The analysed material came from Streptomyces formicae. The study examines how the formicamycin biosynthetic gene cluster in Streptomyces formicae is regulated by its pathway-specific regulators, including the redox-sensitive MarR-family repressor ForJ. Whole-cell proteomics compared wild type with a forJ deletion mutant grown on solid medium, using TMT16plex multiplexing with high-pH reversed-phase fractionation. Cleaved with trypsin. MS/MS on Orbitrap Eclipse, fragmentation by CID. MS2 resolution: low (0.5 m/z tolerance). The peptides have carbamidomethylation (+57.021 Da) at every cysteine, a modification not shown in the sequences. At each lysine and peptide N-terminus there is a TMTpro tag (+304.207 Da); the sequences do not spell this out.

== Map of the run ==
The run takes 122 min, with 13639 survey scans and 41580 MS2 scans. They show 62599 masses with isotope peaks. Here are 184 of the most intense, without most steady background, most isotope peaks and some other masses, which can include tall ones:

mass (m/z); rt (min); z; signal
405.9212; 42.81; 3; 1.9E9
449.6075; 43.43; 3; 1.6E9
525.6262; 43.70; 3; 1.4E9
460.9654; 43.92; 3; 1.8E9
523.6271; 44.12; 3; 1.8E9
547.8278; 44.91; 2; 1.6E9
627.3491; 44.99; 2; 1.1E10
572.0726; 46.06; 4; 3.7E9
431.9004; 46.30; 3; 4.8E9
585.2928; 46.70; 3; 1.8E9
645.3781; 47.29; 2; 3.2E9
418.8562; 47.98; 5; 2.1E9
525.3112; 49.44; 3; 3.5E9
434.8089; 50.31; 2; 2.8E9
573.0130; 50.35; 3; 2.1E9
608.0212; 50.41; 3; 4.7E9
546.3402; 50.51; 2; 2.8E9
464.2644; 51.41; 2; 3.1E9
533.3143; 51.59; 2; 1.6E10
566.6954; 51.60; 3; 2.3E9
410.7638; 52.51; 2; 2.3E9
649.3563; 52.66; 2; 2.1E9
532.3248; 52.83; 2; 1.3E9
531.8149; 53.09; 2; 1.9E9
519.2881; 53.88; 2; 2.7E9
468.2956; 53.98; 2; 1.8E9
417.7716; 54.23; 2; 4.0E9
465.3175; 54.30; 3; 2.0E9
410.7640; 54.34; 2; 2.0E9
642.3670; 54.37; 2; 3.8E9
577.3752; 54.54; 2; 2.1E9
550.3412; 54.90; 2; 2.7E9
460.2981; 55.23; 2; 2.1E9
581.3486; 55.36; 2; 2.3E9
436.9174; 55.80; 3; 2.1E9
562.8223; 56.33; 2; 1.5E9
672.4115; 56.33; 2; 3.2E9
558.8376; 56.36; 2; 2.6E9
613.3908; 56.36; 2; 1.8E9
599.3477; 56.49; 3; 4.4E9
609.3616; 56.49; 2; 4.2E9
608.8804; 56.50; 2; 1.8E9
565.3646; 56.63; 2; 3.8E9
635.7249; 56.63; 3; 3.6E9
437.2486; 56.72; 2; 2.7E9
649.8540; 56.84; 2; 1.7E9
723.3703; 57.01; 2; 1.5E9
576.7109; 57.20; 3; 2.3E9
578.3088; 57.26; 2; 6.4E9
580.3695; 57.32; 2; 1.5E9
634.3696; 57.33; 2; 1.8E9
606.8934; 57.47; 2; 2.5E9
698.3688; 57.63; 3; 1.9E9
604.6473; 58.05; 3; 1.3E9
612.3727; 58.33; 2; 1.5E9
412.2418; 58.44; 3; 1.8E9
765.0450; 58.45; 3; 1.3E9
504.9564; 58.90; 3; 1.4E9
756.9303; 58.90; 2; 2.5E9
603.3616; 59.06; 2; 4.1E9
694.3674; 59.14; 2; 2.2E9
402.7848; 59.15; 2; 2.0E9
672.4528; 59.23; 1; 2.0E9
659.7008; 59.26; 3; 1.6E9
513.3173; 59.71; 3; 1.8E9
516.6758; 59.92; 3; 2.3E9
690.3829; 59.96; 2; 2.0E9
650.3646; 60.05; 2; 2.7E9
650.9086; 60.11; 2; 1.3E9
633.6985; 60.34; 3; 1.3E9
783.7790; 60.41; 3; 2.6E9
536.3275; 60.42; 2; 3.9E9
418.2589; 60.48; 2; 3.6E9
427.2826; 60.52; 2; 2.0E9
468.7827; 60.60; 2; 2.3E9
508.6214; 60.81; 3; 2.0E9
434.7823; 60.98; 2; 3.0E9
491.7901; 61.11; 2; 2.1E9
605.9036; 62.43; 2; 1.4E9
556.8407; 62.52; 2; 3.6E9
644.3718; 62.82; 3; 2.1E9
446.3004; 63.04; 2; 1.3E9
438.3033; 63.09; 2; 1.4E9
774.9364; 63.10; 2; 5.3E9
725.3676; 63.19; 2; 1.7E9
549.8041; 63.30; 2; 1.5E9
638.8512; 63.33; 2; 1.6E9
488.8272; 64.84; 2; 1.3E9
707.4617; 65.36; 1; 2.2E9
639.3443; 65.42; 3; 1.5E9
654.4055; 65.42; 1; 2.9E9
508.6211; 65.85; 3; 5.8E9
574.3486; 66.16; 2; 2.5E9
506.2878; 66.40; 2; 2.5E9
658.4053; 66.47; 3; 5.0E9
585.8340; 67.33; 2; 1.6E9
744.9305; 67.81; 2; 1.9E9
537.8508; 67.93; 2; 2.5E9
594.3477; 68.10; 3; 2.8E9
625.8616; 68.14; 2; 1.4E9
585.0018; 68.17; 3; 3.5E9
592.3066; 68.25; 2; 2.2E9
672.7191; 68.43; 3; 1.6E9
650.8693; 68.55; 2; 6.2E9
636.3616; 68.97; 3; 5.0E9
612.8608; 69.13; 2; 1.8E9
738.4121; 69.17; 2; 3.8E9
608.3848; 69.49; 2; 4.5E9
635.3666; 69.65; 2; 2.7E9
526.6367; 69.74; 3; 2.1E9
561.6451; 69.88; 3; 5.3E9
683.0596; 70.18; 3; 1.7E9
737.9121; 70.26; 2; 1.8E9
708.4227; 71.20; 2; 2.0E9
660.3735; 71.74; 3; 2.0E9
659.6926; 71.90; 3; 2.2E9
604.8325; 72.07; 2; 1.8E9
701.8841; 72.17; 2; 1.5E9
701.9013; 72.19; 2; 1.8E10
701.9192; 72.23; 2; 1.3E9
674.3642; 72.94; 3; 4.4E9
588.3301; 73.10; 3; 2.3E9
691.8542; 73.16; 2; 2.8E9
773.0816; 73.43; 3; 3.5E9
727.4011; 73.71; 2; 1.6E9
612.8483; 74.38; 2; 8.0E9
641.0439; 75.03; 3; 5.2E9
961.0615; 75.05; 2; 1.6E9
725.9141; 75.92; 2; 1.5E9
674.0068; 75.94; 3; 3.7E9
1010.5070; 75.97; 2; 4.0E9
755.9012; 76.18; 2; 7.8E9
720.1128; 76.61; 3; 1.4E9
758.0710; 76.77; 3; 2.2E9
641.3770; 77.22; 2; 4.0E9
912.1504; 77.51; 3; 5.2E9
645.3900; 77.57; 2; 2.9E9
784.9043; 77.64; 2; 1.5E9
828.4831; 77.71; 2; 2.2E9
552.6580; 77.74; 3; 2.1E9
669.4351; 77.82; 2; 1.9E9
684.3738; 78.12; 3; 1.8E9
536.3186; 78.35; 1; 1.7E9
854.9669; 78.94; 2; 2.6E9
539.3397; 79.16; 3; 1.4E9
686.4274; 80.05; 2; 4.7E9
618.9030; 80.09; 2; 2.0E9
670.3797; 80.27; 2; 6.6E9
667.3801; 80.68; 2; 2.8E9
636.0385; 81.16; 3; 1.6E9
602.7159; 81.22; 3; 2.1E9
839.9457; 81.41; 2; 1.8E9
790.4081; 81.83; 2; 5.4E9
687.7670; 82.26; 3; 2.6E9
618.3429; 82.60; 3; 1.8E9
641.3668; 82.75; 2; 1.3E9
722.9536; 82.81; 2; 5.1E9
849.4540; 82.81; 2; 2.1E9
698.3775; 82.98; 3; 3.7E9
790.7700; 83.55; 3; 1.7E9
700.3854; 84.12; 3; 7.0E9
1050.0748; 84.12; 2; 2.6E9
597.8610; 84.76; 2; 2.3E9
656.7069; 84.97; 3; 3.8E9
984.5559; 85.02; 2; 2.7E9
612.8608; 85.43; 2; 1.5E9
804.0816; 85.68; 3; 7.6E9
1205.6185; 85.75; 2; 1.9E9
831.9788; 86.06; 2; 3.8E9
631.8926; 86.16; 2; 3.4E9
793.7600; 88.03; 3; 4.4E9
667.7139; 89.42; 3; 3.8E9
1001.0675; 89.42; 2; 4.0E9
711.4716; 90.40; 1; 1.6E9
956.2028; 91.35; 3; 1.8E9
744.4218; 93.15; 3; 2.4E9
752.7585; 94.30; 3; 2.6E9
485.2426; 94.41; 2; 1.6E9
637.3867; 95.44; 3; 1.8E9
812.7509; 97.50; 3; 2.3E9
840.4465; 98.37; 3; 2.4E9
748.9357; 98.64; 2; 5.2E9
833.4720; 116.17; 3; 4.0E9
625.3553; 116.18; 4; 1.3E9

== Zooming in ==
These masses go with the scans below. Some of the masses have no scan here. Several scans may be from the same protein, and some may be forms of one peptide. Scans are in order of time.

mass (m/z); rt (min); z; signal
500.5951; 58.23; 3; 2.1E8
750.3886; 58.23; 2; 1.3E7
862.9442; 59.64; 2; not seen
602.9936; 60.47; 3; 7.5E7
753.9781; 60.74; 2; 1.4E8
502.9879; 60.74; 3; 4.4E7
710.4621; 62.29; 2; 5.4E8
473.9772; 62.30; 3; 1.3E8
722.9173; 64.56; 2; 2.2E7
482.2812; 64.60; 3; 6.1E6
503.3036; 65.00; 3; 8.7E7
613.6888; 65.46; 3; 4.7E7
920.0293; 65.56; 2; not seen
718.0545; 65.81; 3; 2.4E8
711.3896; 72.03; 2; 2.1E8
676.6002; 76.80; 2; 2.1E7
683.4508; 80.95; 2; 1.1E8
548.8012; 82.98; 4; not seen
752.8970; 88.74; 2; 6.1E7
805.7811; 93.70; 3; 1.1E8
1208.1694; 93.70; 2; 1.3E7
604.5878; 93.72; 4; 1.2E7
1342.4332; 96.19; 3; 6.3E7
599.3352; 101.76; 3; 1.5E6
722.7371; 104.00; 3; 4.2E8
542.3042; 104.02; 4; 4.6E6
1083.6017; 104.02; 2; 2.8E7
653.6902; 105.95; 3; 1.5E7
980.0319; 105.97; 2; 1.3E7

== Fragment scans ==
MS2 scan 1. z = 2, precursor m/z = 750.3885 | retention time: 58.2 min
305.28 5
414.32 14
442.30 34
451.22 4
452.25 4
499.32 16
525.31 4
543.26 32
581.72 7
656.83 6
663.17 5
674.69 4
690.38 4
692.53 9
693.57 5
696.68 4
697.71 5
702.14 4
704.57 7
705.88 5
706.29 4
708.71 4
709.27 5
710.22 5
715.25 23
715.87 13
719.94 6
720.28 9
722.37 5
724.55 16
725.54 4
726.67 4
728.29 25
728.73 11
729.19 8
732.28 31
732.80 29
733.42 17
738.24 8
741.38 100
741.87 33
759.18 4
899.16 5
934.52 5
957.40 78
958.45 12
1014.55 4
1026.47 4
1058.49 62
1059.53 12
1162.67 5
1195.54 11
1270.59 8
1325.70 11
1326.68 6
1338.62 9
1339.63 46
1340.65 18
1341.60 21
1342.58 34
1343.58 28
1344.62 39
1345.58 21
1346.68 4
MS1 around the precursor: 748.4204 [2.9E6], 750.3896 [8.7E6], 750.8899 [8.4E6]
Marked peaks: y3 +NYR at 452.25 | y7 at 957.40 | y8 +T at 1058.49 | b1 +H at 442.30 | b2 +T at 543.26 | b5 +PFF at 934.52 | b7 +NN at 1162.67 | b8 +Y at 1325.70 | b2-H2O at 525.31 | a1 at 414.32 | precursor-H2O 2+ at 741.38 | y7 iso1 at 958.45 | y8 iso1 at 1059.53 | b8 iso1 at 1326.68
First choice: HTPFFNNYR
Conf.: very high

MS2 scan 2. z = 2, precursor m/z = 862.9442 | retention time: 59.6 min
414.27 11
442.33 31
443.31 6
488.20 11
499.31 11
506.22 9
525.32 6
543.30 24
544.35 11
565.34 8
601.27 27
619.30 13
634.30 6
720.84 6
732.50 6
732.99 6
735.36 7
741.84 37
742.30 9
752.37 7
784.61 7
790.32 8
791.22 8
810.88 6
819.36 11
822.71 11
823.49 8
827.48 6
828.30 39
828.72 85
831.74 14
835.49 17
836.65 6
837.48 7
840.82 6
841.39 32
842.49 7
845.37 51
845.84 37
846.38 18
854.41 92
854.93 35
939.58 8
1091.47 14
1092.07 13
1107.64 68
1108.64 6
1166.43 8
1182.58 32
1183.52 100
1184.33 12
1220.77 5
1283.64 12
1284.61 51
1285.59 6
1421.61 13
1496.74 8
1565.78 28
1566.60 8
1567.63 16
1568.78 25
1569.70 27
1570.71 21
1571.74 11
Relative to scan 1, this peptide measures about 225.11 Da heavier. Shared peaks include scan 1's b1 and b2. Shifted by that mass: scan 1's y7 to 1182.58 (y9 here), y8 to 1283.64 (y10 here).
Marked peaks: y6 at 791.22 | y9 +PFF at 1182.58 | y10 +T at 1283.64 | b1 +H at 442.33 | b2 +T at 543.30 | b2-H2O at 525.32 | a1 at 414.27 | precursor-H2O 2+ at 854.41 | precursor-NH3 2+ at 854.93 | b1 iso1 at 443.31 | b2 iso1 at 544.35
First choice: HTPFFNNYRPQ
Conf.: very high

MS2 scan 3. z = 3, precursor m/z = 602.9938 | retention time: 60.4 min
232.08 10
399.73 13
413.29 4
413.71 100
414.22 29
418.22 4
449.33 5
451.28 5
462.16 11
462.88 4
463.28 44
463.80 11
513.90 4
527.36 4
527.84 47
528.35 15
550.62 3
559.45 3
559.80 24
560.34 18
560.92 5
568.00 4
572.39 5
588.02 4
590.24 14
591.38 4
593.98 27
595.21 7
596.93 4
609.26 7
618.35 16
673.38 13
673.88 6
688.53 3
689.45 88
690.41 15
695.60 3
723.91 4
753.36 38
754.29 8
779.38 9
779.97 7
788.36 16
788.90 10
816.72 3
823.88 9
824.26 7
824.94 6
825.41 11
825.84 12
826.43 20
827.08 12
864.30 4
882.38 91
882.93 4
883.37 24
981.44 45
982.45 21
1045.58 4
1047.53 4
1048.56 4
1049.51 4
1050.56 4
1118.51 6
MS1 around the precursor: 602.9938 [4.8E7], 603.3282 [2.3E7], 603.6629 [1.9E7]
Marked peaks: y2 +GR at 232.08 | y4 +TE at 462.16 | y5 +Q at 590.24 | y6 +Y at 753.36 | y7 +E at 882.38 | y8 +V at 981.44 | y9 +H at 1118.51 | y9 2+ at 559.80 | b1 +I at 418.22 | b3 +SI at 618.35 | b4 +A at 689.45 | b5 +H at 826.43 | b5 2+ at 413.71 | b6 2+ +V at 463.28 | b7 2+ +E at 527.84 | b8 2+ +Y at 609.26 | b9 2+ +Q at 673.38 | b10 2+ +T at 723.91 | b11 2+ +E at 788.36 | b11-H2O 2+ at 779.38 | y5 iso1 at 591.38 | b4 iso1 at 690.41 | y6 iso1 at 754.29 | y8 iso1 at 982.45
First choice: ISIAHVEYQTEGR
Conf.: very high

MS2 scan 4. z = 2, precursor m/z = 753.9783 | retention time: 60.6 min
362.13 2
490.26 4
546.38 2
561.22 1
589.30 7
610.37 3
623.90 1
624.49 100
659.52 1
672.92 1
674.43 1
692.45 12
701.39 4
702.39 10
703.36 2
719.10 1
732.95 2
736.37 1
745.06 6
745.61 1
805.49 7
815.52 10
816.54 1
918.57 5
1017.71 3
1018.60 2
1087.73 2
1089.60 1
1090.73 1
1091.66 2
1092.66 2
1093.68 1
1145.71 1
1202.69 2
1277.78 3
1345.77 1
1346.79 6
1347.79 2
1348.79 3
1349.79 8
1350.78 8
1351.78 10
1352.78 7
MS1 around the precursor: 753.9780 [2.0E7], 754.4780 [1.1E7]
Marked peaks: y4 at 692.45 | y5 +I at 805.49 | y6 +I at 918.57 | y7 +V at 1017.71 | b2 +GQ at 490.26 | b3 +V at 589.30 | b4 +I at 702.39 | b5 +I at 815.52 | b6 2+ +K at 624.49 | b8 2+ +PG at 701.39 | precursor-H2O 2+ at 745.06 | b4 iso1 at 703.36 | b5 iso1 at 816.54 | y7 iso1 at 1018.60
First choice: GQVIIKPGS
Conf.: very high

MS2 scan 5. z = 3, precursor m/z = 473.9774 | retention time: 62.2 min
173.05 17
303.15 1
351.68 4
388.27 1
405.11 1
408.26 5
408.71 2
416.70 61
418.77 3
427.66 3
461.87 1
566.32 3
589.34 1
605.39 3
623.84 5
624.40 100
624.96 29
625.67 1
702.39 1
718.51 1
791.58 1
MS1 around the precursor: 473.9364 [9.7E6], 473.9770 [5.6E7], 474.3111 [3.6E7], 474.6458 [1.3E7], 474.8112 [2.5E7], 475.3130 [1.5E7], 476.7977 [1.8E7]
Against scan 4, the neutral mass is about 87.03 Da lighter. The peaks in common include that scan's b3, b4 and b6 2+. Shifted by that mass: that scan's y4 to 605.39 (y3 here), y5 to 718.51 (y4 here).
Marked peaks: y2 +PG at 173.05 | y3 +K at 605.39 | y4 +I at 718.51 | y5 2+ +I at 416.70 | b3 +GQV at 589.34 | b4 +I at 702.39 | b4 2+ at 351.68 | b5 2+ +I at 408.26 | b6 2+ +K at 624.40
First choice: GQVIIKPG
Conf.: very high

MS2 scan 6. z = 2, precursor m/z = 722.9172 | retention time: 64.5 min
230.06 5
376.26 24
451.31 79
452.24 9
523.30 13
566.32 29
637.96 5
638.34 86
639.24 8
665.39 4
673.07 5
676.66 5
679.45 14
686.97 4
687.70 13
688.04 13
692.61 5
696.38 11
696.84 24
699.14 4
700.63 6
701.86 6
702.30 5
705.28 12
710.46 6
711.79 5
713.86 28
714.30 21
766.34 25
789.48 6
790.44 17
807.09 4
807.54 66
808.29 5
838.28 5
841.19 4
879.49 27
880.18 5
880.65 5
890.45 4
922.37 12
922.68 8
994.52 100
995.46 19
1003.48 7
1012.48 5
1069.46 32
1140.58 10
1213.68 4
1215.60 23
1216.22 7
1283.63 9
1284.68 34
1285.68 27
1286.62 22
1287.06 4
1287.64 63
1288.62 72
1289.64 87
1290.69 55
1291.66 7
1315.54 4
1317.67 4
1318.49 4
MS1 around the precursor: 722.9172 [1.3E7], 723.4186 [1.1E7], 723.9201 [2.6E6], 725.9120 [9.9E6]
Marked peaks: y1 +K at 451.31 | y2 +D at 566.32 | y3 +I at 679.45 | y4 +Q at 807.54 | y5 +D at 922.37 | y6 +F at 1069.46 | b1 +A at 376.26 | b2 +F at 523.30 | b3 +D at 638.34 | b4 +Q at 766.34 | b5 +I at 879.49 | b6 +D at 994.52 | y4-H2O at 789.48 | y4-NH3 at 790.44 | precursor-H2O 2+ at 713.86 | y1 iso1 at 452.24 | b3 iso1 at 639.24 | b6 iso1 at 995.46
First choice: AFDQIDK
Conf.: very high

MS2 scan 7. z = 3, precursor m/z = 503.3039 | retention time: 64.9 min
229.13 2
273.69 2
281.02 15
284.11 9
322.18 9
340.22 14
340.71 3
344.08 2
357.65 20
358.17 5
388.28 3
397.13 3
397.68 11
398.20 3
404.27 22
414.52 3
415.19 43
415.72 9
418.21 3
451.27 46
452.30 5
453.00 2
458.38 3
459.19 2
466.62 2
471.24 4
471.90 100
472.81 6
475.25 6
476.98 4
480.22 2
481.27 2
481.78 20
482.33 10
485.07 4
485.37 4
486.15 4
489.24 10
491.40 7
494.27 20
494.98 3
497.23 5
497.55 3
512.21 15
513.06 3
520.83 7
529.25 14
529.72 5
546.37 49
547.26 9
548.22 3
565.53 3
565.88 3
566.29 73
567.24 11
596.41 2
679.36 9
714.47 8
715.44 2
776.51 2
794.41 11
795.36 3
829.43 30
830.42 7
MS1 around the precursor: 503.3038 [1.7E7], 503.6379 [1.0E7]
Marked peaks: y1 +K at 451.27 | y2 +D at 566.29 | y3 +L at 679.36 | y3 2+ at 340.22 | y4 +D at 794.41 | y4 2+ at 397.68 | y6 2+ +PA at 481.78 | b1 +L at 418.21 | b2 +Q at 546.37 | b3 2+ +P at 322.18 | b4 +A at 714.47 | b4 2+ at 357.65 | b5 +D at 829.43 | b5 2+ at 415.19 | b6 2+ +L at 471.90 | b7 2+ or b2-NH3 at 529.25 | y1 iso1 at 452.30 | b2 iso1 at 547.26 | y2 iso1 at 567.24 | b4 iso1 at 715.44 | y4 iso1 at 795.36 | b5 iso1 at 830.42
First choice: LQPADLDK
Conf.: very high

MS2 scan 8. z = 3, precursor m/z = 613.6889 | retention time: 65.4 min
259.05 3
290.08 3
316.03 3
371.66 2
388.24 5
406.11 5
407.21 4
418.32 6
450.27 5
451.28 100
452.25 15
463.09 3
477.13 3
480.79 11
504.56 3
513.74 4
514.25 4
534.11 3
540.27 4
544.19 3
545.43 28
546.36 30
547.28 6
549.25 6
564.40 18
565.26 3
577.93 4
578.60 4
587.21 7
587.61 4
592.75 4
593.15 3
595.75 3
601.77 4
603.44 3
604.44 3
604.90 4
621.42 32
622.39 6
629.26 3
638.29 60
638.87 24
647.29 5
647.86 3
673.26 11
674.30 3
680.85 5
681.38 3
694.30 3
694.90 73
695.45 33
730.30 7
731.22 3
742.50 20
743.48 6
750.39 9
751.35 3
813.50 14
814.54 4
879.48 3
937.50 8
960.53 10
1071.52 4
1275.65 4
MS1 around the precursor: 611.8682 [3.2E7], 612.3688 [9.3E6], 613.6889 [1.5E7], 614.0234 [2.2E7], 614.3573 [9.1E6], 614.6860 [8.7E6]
Marked peaks: y1 +K at 451.28 | y2 +L at 564.40 | y3 +G at 621.42 | y4 +E at 750.39 | y5 +E at 879.48 | y6 2+ +M[Oxidation] at 513.74 | y7 2+ +A at 549.25 | y9 2+ +PV at 647.29 | b1 +I at 418.32 | b2 +Q at 546.36 | b4 +PV at 742.50 | b5 +A at 813.50 | b6 +M[Oxidation] at 960.53 | b6 2+ at 480.79 | b7 2+ +E at 545.43 | b9 +EG at 1275.65 | b9 2+ at 638.29 | b10 2+ +L at 694.90 | y3-H2O at 603.44 | y3-NH3 at 604.44 | y1 iso1 at 452.25 | b2 iso1 at 547.28 | y2 iso1 at 565.26 | y3 iso1 at 622.39 | b4 iso1 at 743.48 | y4 iso1 at 751.35 | b5 iso1 at 814.54
First choice: IQPVAM[Oxidation]EEGLK
Conf.: very high

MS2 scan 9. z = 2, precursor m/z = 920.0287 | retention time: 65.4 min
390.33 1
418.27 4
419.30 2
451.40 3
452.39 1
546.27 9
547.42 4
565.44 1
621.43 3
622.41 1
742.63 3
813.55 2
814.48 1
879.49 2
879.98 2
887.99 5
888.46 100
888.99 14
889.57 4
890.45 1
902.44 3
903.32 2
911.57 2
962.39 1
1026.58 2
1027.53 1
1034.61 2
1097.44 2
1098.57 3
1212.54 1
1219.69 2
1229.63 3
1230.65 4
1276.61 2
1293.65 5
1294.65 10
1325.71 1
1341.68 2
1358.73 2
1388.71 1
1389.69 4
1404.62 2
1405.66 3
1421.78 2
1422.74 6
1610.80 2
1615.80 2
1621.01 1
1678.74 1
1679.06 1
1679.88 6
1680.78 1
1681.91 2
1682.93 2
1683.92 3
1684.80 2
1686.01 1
Same neutral mass as scan 8, at another charge and at about the same time. The peaks in common include scan 8's b1, b2, b4, b5, y1, y3 and y5.
Marked peaks: y1 +K at 451.40 | y3 +GL at 621.43 | y5 +EE at 879.49 | y9 at 1293.65 | b1 +I at 418.27 | b2 +Q at 546.27 | b4 +PV at 742.63 | b5 +A at 813.55 | y9-NH3 at 1276.61 | y1 iso1 at 452.39 | y3 iso1 at 622.41 | b5 iso1 at 814.48
First choice: IQPVAM[Oxidation]EEGLK
Conf.: high

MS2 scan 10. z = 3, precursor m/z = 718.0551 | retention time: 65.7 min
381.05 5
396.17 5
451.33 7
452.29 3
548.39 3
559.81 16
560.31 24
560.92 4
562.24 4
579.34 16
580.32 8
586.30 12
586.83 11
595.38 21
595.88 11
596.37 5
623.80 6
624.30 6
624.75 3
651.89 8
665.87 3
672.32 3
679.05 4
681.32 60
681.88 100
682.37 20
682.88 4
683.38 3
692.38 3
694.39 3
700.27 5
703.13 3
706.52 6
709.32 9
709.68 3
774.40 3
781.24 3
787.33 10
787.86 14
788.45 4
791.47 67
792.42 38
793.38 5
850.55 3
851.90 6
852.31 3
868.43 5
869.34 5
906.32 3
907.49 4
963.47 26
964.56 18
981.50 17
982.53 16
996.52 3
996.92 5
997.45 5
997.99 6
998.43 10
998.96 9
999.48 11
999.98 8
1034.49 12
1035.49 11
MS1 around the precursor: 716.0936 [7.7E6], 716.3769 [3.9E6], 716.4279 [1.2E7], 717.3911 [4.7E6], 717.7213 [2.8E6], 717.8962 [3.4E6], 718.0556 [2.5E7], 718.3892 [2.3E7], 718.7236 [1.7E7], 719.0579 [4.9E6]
Marked peaks: y1 +K at 451.33 | y2 +Q at 579.34 | y3 +D at 694.39 | y4 +P at 791.47 | y6 +GD at 963.47 | y7 +A at 1034.49 | b5 at 868.43 | b6 +I at 981.50 | b7 2+ +H at 560.31 | b8 2+ +A at 595.38 | b9 2+ +G at 623.80 | b10 2+ +D at 681.32 | b12 2+ +PD at 787.86 | y4-NH3 at 774.40 | y8 2+ or b8-H2O 2+ at 586.30 | y1 iso1 at 452.29 | y2 iso1 at 580.32 | y4 iso1 at 792.42 | y6 iso1 at 964.56
First choice: TVFESIHAGDPDQK
Conf.: very high

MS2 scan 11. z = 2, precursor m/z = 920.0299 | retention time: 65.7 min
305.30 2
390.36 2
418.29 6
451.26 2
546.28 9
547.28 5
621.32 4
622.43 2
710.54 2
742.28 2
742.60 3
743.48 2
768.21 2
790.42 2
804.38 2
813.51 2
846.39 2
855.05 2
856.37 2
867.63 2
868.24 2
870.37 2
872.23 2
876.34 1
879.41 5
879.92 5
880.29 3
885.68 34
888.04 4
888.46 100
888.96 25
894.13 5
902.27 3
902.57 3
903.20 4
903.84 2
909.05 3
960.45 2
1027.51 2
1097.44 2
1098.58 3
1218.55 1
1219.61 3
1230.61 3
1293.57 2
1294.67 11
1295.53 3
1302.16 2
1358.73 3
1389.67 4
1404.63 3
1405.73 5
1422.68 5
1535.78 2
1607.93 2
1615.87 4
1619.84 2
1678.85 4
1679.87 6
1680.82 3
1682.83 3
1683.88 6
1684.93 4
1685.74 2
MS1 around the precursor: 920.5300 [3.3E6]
The same neutral mass as scan 8, at another charge and at about the same time. Shared peaks include that scan's b1, b2, b5, b6, y1, y3 and y5.
Marked peaks: y1 +K at 451.26 | y3 +GL at 621.32 | y5 +EE at 879.41 | y9 at 1293.57 | b1 +I at 418.29 | b2 +Q at 546.28 | b5 +PVA at 813.51 | b6 +M[Oxidation] at 960.45 | b8 +EE at 1218.55 | y10-NH3 at 1404.63 | y3 iso1 at 622.43
First choice: IQPVAM[Oxidation]EEGLK
Conf.: moderate

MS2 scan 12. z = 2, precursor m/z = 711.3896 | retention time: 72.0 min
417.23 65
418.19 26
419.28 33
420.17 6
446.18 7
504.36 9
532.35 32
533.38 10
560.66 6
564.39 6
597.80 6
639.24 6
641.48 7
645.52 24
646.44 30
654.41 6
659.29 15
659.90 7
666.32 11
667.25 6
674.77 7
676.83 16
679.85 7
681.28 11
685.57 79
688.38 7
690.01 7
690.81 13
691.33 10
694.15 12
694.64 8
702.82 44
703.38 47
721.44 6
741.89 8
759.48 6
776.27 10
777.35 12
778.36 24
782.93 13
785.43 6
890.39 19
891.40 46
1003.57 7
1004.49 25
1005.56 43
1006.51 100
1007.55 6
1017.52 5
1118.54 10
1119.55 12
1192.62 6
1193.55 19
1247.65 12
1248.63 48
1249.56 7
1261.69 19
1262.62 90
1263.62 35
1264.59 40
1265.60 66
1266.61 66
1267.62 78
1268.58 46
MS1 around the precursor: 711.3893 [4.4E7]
Marked peaks: y3 +LER at 417.23 | y7 at 777.35 | y9 +II at 1003.57 | b1 +N at 419.28 | b3 +II at 645.52 | b7 at 1005.56 | b8 +L at 1118.54 | b9 +E at 1247.65 | a2 at 504.36 | y4 or b2 at 532.35 | y8 or b6 at 890.39 | precursor-H2O 2+ at 702.82 | y3 iso1 at 418.19 | b1 iso1 at 420.17
First choice: NIIGGMDLER
Conf.: very high

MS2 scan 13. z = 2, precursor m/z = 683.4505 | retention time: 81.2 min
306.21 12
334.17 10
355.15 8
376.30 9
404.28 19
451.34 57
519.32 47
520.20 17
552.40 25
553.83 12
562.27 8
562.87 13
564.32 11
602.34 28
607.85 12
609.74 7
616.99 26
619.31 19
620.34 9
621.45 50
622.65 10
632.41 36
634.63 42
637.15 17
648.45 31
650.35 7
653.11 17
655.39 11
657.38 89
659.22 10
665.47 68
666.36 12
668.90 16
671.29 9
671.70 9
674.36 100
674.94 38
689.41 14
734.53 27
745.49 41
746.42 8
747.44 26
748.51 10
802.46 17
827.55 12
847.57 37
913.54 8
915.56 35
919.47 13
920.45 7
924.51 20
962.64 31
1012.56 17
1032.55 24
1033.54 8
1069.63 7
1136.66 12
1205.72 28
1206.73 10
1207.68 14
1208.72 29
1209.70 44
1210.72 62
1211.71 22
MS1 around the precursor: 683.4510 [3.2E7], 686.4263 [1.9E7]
Marked peaks: y1 +K at 451.34 | y2 +I at 564.32 | y3 +G at 621.45 | y4 +I at 734.53 | y5 +I at 847.57 | y6 +D at 962.64 | b1 +V at 404.28 | b2 +D at 519.32 | b3 +I at 632.41 | b4 +I at 745.49 | b5 +G at 802.46 | b6 +I at 915.56 | a1 at 376.30 | precursor-H2O 2+ at 674.36 | b2 iso1 at 520.20 | b4 iso1 at 746.42
First choice: VDIIGIK
Conf.: very high

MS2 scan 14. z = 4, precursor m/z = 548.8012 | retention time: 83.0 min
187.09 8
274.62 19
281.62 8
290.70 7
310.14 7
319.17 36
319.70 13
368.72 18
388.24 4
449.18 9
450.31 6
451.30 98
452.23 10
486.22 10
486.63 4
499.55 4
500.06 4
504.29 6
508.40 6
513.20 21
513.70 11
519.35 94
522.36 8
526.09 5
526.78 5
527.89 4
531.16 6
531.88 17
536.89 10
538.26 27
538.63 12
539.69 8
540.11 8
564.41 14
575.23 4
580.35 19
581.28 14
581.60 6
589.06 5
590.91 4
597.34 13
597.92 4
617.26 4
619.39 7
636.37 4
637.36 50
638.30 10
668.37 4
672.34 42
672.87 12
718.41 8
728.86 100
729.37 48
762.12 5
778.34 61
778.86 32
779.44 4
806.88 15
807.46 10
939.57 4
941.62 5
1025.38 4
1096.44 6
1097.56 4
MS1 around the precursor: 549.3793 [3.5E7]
Marked peaks: none
First choice: unknown

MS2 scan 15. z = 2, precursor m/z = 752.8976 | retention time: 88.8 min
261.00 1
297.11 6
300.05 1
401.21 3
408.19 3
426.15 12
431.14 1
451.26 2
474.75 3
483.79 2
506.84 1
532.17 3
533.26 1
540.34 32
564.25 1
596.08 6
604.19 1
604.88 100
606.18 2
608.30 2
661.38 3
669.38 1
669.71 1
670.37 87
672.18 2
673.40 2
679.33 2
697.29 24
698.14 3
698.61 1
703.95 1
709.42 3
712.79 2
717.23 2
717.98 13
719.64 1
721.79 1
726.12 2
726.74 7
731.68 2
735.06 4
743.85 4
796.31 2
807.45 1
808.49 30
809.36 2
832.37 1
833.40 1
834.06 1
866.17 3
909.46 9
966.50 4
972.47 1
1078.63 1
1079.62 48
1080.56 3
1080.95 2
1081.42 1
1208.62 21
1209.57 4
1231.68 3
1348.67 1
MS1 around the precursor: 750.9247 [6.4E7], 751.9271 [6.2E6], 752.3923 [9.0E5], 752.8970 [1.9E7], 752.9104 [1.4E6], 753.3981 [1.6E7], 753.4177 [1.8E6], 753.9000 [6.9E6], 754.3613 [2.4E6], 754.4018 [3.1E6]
Marked peaks: y2 +MF at 297.11 | y3 +E at 426.15 | y6 +TGI at 697.29 | b3 +TTT at 608.30 | b4 +T at 709.42 | b5 +V at 808.49 | b6 +T at 909.46 | b7 +G at 966.50 | b8 +I at 1079.62 | b9 +E at 1208.62 | y3-H2O at 408.19 | precursor-H2O 2+ at 743.85 | y6 iso1 at 698.14 | b5 iso1 at 809.36 | b8 iso1 at 1080.56 | b9 iso1 at 1209.57
First choice: TTTTVTGIEMF
Conf.: very high

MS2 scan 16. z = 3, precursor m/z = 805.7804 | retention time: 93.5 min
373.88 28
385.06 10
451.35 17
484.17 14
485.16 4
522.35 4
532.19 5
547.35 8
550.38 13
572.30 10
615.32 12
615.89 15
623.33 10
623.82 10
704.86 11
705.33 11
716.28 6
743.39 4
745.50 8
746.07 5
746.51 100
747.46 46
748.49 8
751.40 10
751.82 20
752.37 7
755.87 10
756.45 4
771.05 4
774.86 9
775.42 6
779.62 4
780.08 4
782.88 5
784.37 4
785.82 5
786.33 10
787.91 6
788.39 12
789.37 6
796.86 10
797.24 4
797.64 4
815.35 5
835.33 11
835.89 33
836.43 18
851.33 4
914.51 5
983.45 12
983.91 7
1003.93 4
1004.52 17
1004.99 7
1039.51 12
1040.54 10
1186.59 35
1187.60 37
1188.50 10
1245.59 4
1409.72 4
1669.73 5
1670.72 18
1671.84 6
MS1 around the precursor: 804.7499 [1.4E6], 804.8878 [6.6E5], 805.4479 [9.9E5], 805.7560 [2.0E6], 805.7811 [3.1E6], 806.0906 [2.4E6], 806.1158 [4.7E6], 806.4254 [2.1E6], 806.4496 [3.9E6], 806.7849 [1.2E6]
Marked peaks: y1 +K at 451.35 | y2 +V at 550.38 | y4 +PV at 746.51 | y4 2+ at 373.88 | y9 2+ at 615.32 | b6 at 1039.51 | b7 +F at 1186.59 | b11 2+ at 786.33 | b12 +V at 1669.73 | b12 2+ at 835.89 | b15 2+ +PVV at 983.45
First choice: LLSEYEFPGDDVPVVK
Conf.: high

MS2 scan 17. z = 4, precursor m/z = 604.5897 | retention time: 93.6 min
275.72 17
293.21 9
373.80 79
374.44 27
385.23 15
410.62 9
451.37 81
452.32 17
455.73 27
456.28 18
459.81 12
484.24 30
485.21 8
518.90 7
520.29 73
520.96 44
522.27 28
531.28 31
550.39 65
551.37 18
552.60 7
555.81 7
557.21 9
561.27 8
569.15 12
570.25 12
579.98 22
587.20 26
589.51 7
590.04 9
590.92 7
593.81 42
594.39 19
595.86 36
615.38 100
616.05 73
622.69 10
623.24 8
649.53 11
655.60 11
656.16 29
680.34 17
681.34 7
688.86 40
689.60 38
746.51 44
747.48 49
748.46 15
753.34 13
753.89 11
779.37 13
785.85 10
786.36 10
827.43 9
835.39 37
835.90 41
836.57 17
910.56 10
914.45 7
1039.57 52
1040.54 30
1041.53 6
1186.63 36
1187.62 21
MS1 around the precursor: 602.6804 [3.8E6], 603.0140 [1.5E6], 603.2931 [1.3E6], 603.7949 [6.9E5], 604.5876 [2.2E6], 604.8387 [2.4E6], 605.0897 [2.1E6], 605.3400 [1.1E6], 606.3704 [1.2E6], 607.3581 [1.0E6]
The same neutral mass as scan 16, at another charge and at about the same time. The peaks in common include scan 16's b7, b11 2+, b12 2+, y1, y2, y4, y4 2+ and y9 2+.
Marked peaks: y1 +K at 451.37 | y2 +V at 550.39 | y2 2+ at 275.72 | y3 +V at 649.53 | y4 +P at 746.51 | y4 2+ at 373.80 | y9 2+ at 615.38 | y10 2+ +F at 688.86 | y11 2+ +E at 753.34 | b2 +LL at 531.28 | b4 +SE at 747.48 | b5 +Y at 910.56 | b6 +E at 1039.57 | b7 +F at 1186.63 | b11 2+ at 785.85 | b12 2+ +V at 835.90 | y1 iso1 at 452.32 | y2 iso1 at 551.37 | b4 iso1 at 748.46 | b6 iso1 at 1040.54 | b7 iso1 at 1187.62
First choice: LLSEYEFPGDDVPVVK
Conf.: very high

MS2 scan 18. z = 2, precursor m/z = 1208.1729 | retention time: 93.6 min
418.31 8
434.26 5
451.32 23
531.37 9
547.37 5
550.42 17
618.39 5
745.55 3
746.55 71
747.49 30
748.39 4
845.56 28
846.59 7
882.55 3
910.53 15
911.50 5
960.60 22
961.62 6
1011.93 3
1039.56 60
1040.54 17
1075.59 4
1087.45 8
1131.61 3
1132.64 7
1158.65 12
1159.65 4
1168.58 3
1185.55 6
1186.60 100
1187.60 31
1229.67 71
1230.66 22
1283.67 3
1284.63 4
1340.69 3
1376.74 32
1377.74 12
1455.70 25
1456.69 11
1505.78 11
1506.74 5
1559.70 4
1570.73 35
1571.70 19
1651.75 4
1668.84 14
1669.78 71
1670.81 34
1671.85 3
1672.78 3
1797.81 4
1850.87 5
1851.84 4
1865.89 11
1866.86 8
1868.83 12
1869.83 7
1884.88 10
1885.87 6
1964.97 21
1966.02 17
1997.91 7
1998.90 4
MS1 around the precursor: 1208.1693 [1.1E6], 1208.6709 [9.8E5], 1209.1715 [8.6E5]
Same neutral mass as scan 17, at another charge and at about the same time. The peaks in common include that scan's b2, b5, b6, b7, y1, y2 and y4.
Marked peaks: y1 +K at 451.32 | y2 +V at 550.42 | y4 +PV at 746.55 | y5 +V at 845.56 | y6 +D at 960.60 | y7 +D at 1075.59 | y8 +G at 1132.64 | y9 +P at 1229.67 | y10 +F at 1376.74 | y11 +E at 1505.78 | y12 +Y at 1668.84 | y13 +E at 1797.81 | y14 +S at 1884.88 | y15 +L at 1997.91 | b1 +L at 418.31 | b2 +L at 531.37 | b3 +S at 618.39 | b5 +EY at 910.53 | b6 +E at 1039.56 | b7 +F at 1186.60 | b8 +P at 1283.67 | b9 +G at 1340.69 | b10 +D at 1455.70 | b11 +D at 1570.73 | b12 +V at 1669.78 | b14 +PV at 1865.89 | b15 +V at 1964.97 | y1-NH3 at 434.26 | b7-H2O at 1168.58 | a5 at 882.55 | a7 at 1158.65 | y5 iso1 at 846.59 | b5 iso1 at 911.50 | y6 iso1 at 961.62 | b6 iso1 at 1040.54 | b7 iso1 at 1187.60 | y9 iso1 at 1230.66 | y10 iso1 at 1377.74 | b10 iso1 at 1456.69 | y11 iso1 at 1506.74 | b11 iso1 at 1571.70 | b12 iso1 at 1670.81 | b14 iso1 at 1866.86 | y14 iso1 at 1885.87 | b15 iso1 at 1966.02 | y15 iso1 at 1998.90
First choice: LLSEYEFPGDDVPVVK
Conf.: very high

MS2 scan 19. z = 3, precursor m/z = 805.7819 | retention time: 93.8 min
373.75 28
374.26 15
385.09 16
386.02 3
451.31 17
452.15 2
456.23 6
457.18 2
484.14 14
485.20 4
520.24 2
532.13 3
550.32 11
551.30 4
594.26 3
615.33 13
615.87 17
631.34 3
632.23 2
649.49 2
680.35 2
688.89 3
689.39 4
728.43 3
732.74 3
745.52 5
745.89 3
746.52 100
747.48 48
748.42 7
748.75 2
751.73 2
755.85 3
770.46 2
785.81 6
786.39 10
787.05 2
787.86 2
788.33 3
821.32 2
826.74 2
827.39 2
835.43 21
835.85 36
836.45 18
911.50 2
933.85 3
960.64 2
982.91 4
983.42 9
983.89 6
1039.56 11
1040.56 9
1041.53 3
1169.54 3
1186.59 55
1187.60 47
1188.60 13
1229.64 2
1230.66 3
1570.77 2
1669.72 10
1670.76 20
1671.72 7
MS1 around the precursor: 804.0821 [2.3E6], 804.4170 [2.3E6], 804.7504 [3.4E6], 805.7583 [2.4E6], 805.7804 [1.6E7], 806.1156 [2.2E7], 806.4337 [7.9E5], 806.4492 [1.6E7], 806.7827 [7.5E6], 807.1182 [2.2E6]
Same precursor as scan 16 and at about the same time. The peaks in common include that scan's b12, b12 2+, b15 2+, y1, y2, y4, y4 2+ and y9 2+.
Marked peaks: y1 +K at 451.31 | y2 +V at 550.32 | y3 +V at 649.49 | y4 +P at 746.52 | y4 2+ at 373.75 | y6 +DV at 960.64 | y9 +PGD at 1229.64 | y9 2+ at 615.33 | y10 2+ +F at 688.89 | b6 at 1039.56 | b7 +F at 1186.59 | b11 at 1570.77 | b11 2+ at 785.81 | b12 +V at 1669.72 | b12 2+ at 835.85 | b15 2+ +PVV at 983.42 | y3-H2O at 631.34 | y1 iso1 at 452.15 | y2 iso1 at 551.30 | b6 iso1 at 1040.56 | b7 iso1 at 1187.60
First choice: LLSEYEFPGDDVPVVK
Conf.: very high

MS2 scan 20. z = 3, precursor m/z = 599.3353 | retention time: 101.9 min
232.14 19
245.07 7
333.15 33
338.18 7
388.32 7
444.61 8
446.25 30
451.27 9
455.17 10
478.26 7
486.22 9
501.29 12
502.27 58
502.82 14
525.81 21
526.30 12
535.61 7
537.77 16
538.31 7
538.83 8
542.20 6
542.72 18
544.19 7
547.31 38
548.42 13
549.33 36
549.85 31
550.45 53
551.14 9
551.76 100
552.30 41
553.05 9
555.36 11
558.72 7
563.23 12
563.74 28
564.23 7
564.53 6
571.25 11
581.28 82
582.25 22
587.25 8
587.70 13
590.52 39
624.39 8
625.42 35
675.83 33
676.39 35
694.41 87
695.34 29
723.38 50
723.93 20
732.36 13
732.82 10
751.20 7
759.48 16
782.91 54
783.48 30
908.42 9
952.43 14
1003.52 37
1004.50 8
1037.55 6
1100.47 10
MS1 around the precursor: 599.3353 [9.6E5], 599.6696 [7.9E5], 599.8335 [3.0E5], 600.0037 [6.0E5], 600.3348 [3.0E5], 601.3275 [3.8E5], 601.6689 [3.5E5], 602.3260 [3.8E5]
Marked peaks: y2 +GR at 232.14 | y3 +T at 333.15 | y4 +I at 446.25 | y5 +T at 547.31 | y6 +F at 694.41 | y8 +DV at 908.42 | y8 2+ at 455.17 | y9 +E at 1037.55 | y11 2+ +PI at 624.39 | b2 +LM at 549.33 | b4 +PI at 759.48 | b6 +ED at 1003.52 | b6 2+ at 502.27 | b7 2+ +V at 551.76 | b8 2+ +F at 625.42 | b9 2+ +T at 675.83 | b10 2+ +I at 732.36 | b11 2+ +T at 782.91 | y7-H2O 2+ at 388.32 | b10-H2O 2+ at 723.38 | y5 iso1 at 548.42 | y6 iso1 at 695.34 | b6 iso1 at 1004.50
First choice: LMPIEDVFTITGR
Conf.: very high

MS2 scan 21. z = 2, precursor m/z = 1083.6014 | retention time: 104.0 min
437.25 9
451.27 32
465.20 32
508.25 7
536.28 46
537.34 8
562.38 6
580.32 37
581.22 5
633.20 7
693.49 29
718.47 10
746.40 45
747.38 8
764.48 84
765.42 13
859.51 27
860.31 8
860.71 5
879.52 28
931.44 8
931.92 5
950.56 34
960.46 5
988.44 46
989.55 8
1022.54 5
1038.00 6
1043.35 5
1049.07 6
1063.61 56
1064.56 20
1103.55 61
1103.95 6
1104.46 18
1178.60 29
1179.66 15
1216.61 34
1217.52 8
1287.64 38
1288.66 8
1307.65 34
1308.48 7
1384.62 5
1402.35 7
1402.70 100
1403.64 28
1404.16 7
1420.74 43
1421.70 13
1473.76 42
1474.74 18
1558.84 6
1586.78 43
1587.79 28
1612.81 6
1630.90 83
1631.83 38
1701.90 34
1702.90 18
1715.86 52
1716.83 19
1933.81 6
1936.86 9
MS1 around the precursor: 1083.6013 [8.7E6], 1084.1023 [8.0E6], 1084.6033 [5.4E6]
Marked peaks: y1 +K at 451.27 | y2 +E at 580.32 | y3 +I at 693.49 | y4 +A at 764.48 | y5 +D at 879.52 | y6 +A at 950.56 | y7 +L at 1063.61 | y8 +D at 1178.60 | y9 +E at 1307.65 | y10 +L at 1420.74 | y12 +PI at 1630.90 | y13 +A at 1701.90 | b1 +C at 465.20 | b2 +A at 536.28 | b3 +P at 633.20 | b4 +I at 746.40 | b5 +L at 859.51 | b6 +E at 988.44 | b7 +D at 1103.55 | b8 +L at 1216.61 | b9 +A at 1287.64 | b10 +D at 1402.70 | b11 +A at 1473.76 | b12 +I at 1586.78 | b13 +E at 1715.86 | y2-H2O at 562.38 | y12-H2O at 1612.81 | b10-H2O at 1384.62 | a1 at 437.25 | a2 at 508.25 | a4 at 718.47 | a6 at 960.46 | a12 at 1558.84 | b2 iso1 at 537.34 | y2 iso1 at 581.22 | y4 iso1 at 765.42 | b6 iso1 at 989.55 | y7 iso1 at 1064.56 | y8 iso1 at 1179.66 | b8 iso1 at 1217.52 | b9 iso1 at 1288.66 | y9 iso1 at 1308.48 | b10 iso1 at 1403.64 | y10 iso1 at 1421.70 | b11 iso1 at 1474.74 | b12 iso1 at 1587.79 | y12 iso1 at 1631.83 | y13 iso1 at 1702.90 | b13 iso1 at 1716.83
First choice: CAPILEDLADAIEK
Conf.: very high

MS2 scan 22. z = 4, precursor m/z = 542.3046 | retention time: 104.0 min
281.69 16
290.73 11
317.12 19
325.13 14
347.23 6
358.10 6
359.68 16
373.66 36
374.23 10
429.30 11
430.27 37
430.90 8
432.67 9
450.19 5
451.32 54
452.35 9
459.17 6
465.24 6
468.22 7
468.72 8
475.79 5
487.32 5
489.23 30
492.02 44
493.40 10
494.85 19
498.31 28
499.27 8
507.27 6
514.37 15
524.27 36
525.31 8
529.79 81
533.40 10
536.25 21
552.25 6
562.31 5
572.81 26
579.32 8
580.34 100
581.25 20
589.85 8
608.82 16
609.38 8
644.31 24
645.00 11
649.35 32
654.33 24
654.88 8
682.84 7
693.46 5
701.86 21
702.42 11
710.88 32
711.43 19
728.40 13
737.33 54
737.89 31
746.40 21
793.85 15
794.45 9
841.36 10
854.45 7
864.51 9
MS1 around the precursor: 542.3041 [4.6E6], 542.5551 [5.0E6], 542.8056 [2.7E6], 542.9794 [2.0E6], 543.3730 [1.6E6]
Same neutral mass as scan 21, in a different charge state and at about the same time. Shared peaks include that scan's b1, b2, b4, y1, y2 and y3.
Marked peaks: y1 +K at 451.32 | y2 +E at 580.34 | y2 2+ at 290.73 | y3 +I at 693.46 | y3 2+ at 347.23 | y6 2+ +ADA at 475.79 | y8 2+ +DL at 589.85 | y9 2+ +E at 654.33 | y10 2+ +L at 710.88 | b1 +C at 465.24 | b2 +A at 536.25 | b4 +PI at 746.40 | b7 2+ +LED at 552.25 | b8 2+ +L at 608.82 | b9 2+ +A at 644.31 | b11 2+ +DA at 737.33 | b12 2+ +I at 793.85 | y2-H2O at 562.31 | b10 2+ or y10-H2O 2+ at 701.86 | b4-H2O or b11-H2O 2+ at 728.40 | y1 iso1 at 452.35 | y2 iso1 at 581.25
First choice: CAPILEDLADAIEK
Conf.: very high

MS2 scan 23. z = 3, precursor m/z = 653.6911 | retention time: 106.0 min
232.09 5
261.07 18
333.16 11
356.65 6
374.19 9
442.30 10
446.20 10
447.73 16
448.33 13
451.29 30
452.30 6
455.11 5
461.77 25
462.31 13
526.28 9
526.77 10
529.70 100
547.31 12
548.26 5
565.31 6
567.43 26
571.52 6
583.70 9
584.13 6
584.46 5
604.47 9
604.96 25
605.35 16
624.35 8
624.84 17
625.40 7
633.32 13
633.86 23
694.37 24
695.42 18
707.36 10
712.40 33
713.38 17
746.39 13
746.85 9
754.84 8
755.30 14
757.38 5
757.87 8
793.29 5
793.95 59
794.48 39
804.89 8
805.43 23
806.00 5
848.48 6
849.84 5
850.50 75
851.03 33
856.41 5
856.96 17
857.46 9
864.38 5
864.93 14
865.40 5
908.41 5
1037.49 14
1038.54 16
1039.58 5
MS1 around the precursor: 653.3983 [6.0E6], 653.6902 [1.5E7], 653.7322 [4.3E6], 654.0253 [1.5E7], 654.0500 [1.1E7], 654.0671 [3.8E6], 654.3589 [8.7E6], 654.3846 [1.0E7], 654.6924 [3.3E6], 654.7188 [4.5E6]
Compared with scan 20, this peptide measures about 163.07 Da heavier. The peaks in common include scan 20's y2, y3, y4, y5, y6, y8 and y9. Shifted by that mass, divided by the ion's charge: scan 20's b2 to 712.40 (b3 here), b6 2+ to 583.70 (b7 2+ here), b7 2+ to 633.32 (b8 2+ here), b8 2+ to 707.36 (b9 2+ here), b9 2+ to 757.38 (b10 2+ here).
Marked peaks: y2 +GR at 232.09 | y3 +T at 333.16 | y4 +I at 446.20 | y5 +T at 547.31 | y6 +F at 694.37 | y7 +V at 793.29 | y8 +D at 908.41 | y9 +E at 1037.49 | b2 +FL at 565.31 | b3 +M[Oxidation] at 712.40 | b7 2+ at 583.70 | b8 2+ +V at 633.32 | b9 2+ +F at 707.36 | b10 2+ +T at 757.38 | b12 2+ +IT at 864.93 | b11-H2O 2+ at 804.89 | y5 iso1 at 548.26 | b3 iso1 at 713.38
First choice: FLM[Oxidation]PIEDVFTITGR
Conf.: very high

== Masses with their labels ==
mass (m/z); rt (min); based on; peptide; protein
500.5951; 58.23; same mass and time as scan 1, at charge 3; HTPFFNNYR; tuf
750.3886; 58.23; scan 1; HTPFFNNYR; tuf
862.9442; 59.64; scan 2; HTPFFNNYRPQ; tuf
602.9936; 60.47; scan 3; ISIAHVEYQTEGR; tuf
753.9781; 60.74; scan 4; GQVIIKPGS; tuf
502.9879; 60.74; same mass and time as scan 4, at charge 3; GQVIIKPGS; tuf
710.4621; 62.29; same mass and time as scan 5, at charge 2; GQVIIKPG; tuf
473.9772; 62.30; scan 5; GQVIIKPG; tuf
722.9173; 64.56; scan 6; AFDQIDK; tuf
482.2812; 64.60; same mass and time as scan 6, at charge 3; AFDQIDK; tuf
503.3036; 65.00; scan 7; LQPADLDK; Desferrioxamine E transporter (A0A291Q8Q3)
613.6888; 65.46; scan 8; IQPVAM[Oxidation]EEGLK; tuf
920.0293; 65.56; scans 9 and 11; IQPVAM[Oxidation]EEGLK; tuf
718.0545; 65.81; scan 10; TVFESIHAGDPDQK; Stomatin/prohibitin-family membrane protease subunit YbbK (A0A291Q5F4)
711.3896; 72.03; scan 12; NIIGGMDLER; Stomatin/prohibitin-family membrane protease subunit YbbK (A0A291Q5F4)
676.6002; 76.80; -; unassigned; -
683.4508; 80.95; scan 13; VDIIGIK; tuf
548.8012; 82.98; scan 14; unassigned; -
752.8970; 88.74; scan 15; TTTTVTGIEMF; tuf
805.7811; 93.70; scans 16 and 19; LLSEYEFPGDDVPVVK; tuf
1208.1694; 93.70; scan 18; LLSEYEFPGDDVPVVK; tuf
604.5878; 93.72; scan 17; LLSEYEFPGDDVPVVK; tuf
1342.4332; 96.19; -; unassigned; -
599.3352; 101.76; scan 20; LMPIEDVFTITGR; tuf
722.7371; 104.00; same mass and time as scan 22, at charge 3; CAPILEDLADAIEK; Desferrioxamine E transporter (A0A291Q8Q3)
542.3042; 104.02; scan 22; CAPILEDLADAIEK; Desferrioxamine E transporter (A0A291Q8Q3)
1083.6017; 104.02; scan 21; CAPILEDLADAIEK; Desferrioxamine E transporter (A0A291Q8Q3)
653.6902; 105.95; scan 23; FLM[Oxidation]PIEDVFTITGR; tuf
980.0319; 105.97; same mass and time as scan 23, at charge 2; FLM[Oxidation]PIEDVFTITGR; tuf

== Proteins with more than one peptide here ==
- Scans 1, 2, 3, 4, 5, 6, 8, 9, 13, 15, 16, 17, 18, 19, 20 and 23: 12 peptides of Elongation factor Tu (tuf, A0A291QDM5). These scans cover residues 48-54, 65-77, 159-174, 213-226, 245-251, 255-265, 293-301, 323-333 and 367-377 of its 397 residues. Scan 11 may belong here too.
- Scans 7, 21 and 22: 2 peptides of Desferrioxamine E transporter (KY5_2920, A0A291Q8Q3). These scans cover residues 298-305 and 335-348 of its 355 residues.
- Scans 10 and 12: 2 peptides of Stomatin/prohibitin-family membrane protease subunit YbbK (KY5_1699c, A0A291Q5F4). These scans cover residues 121-130 and 234-247 of its 312 residues.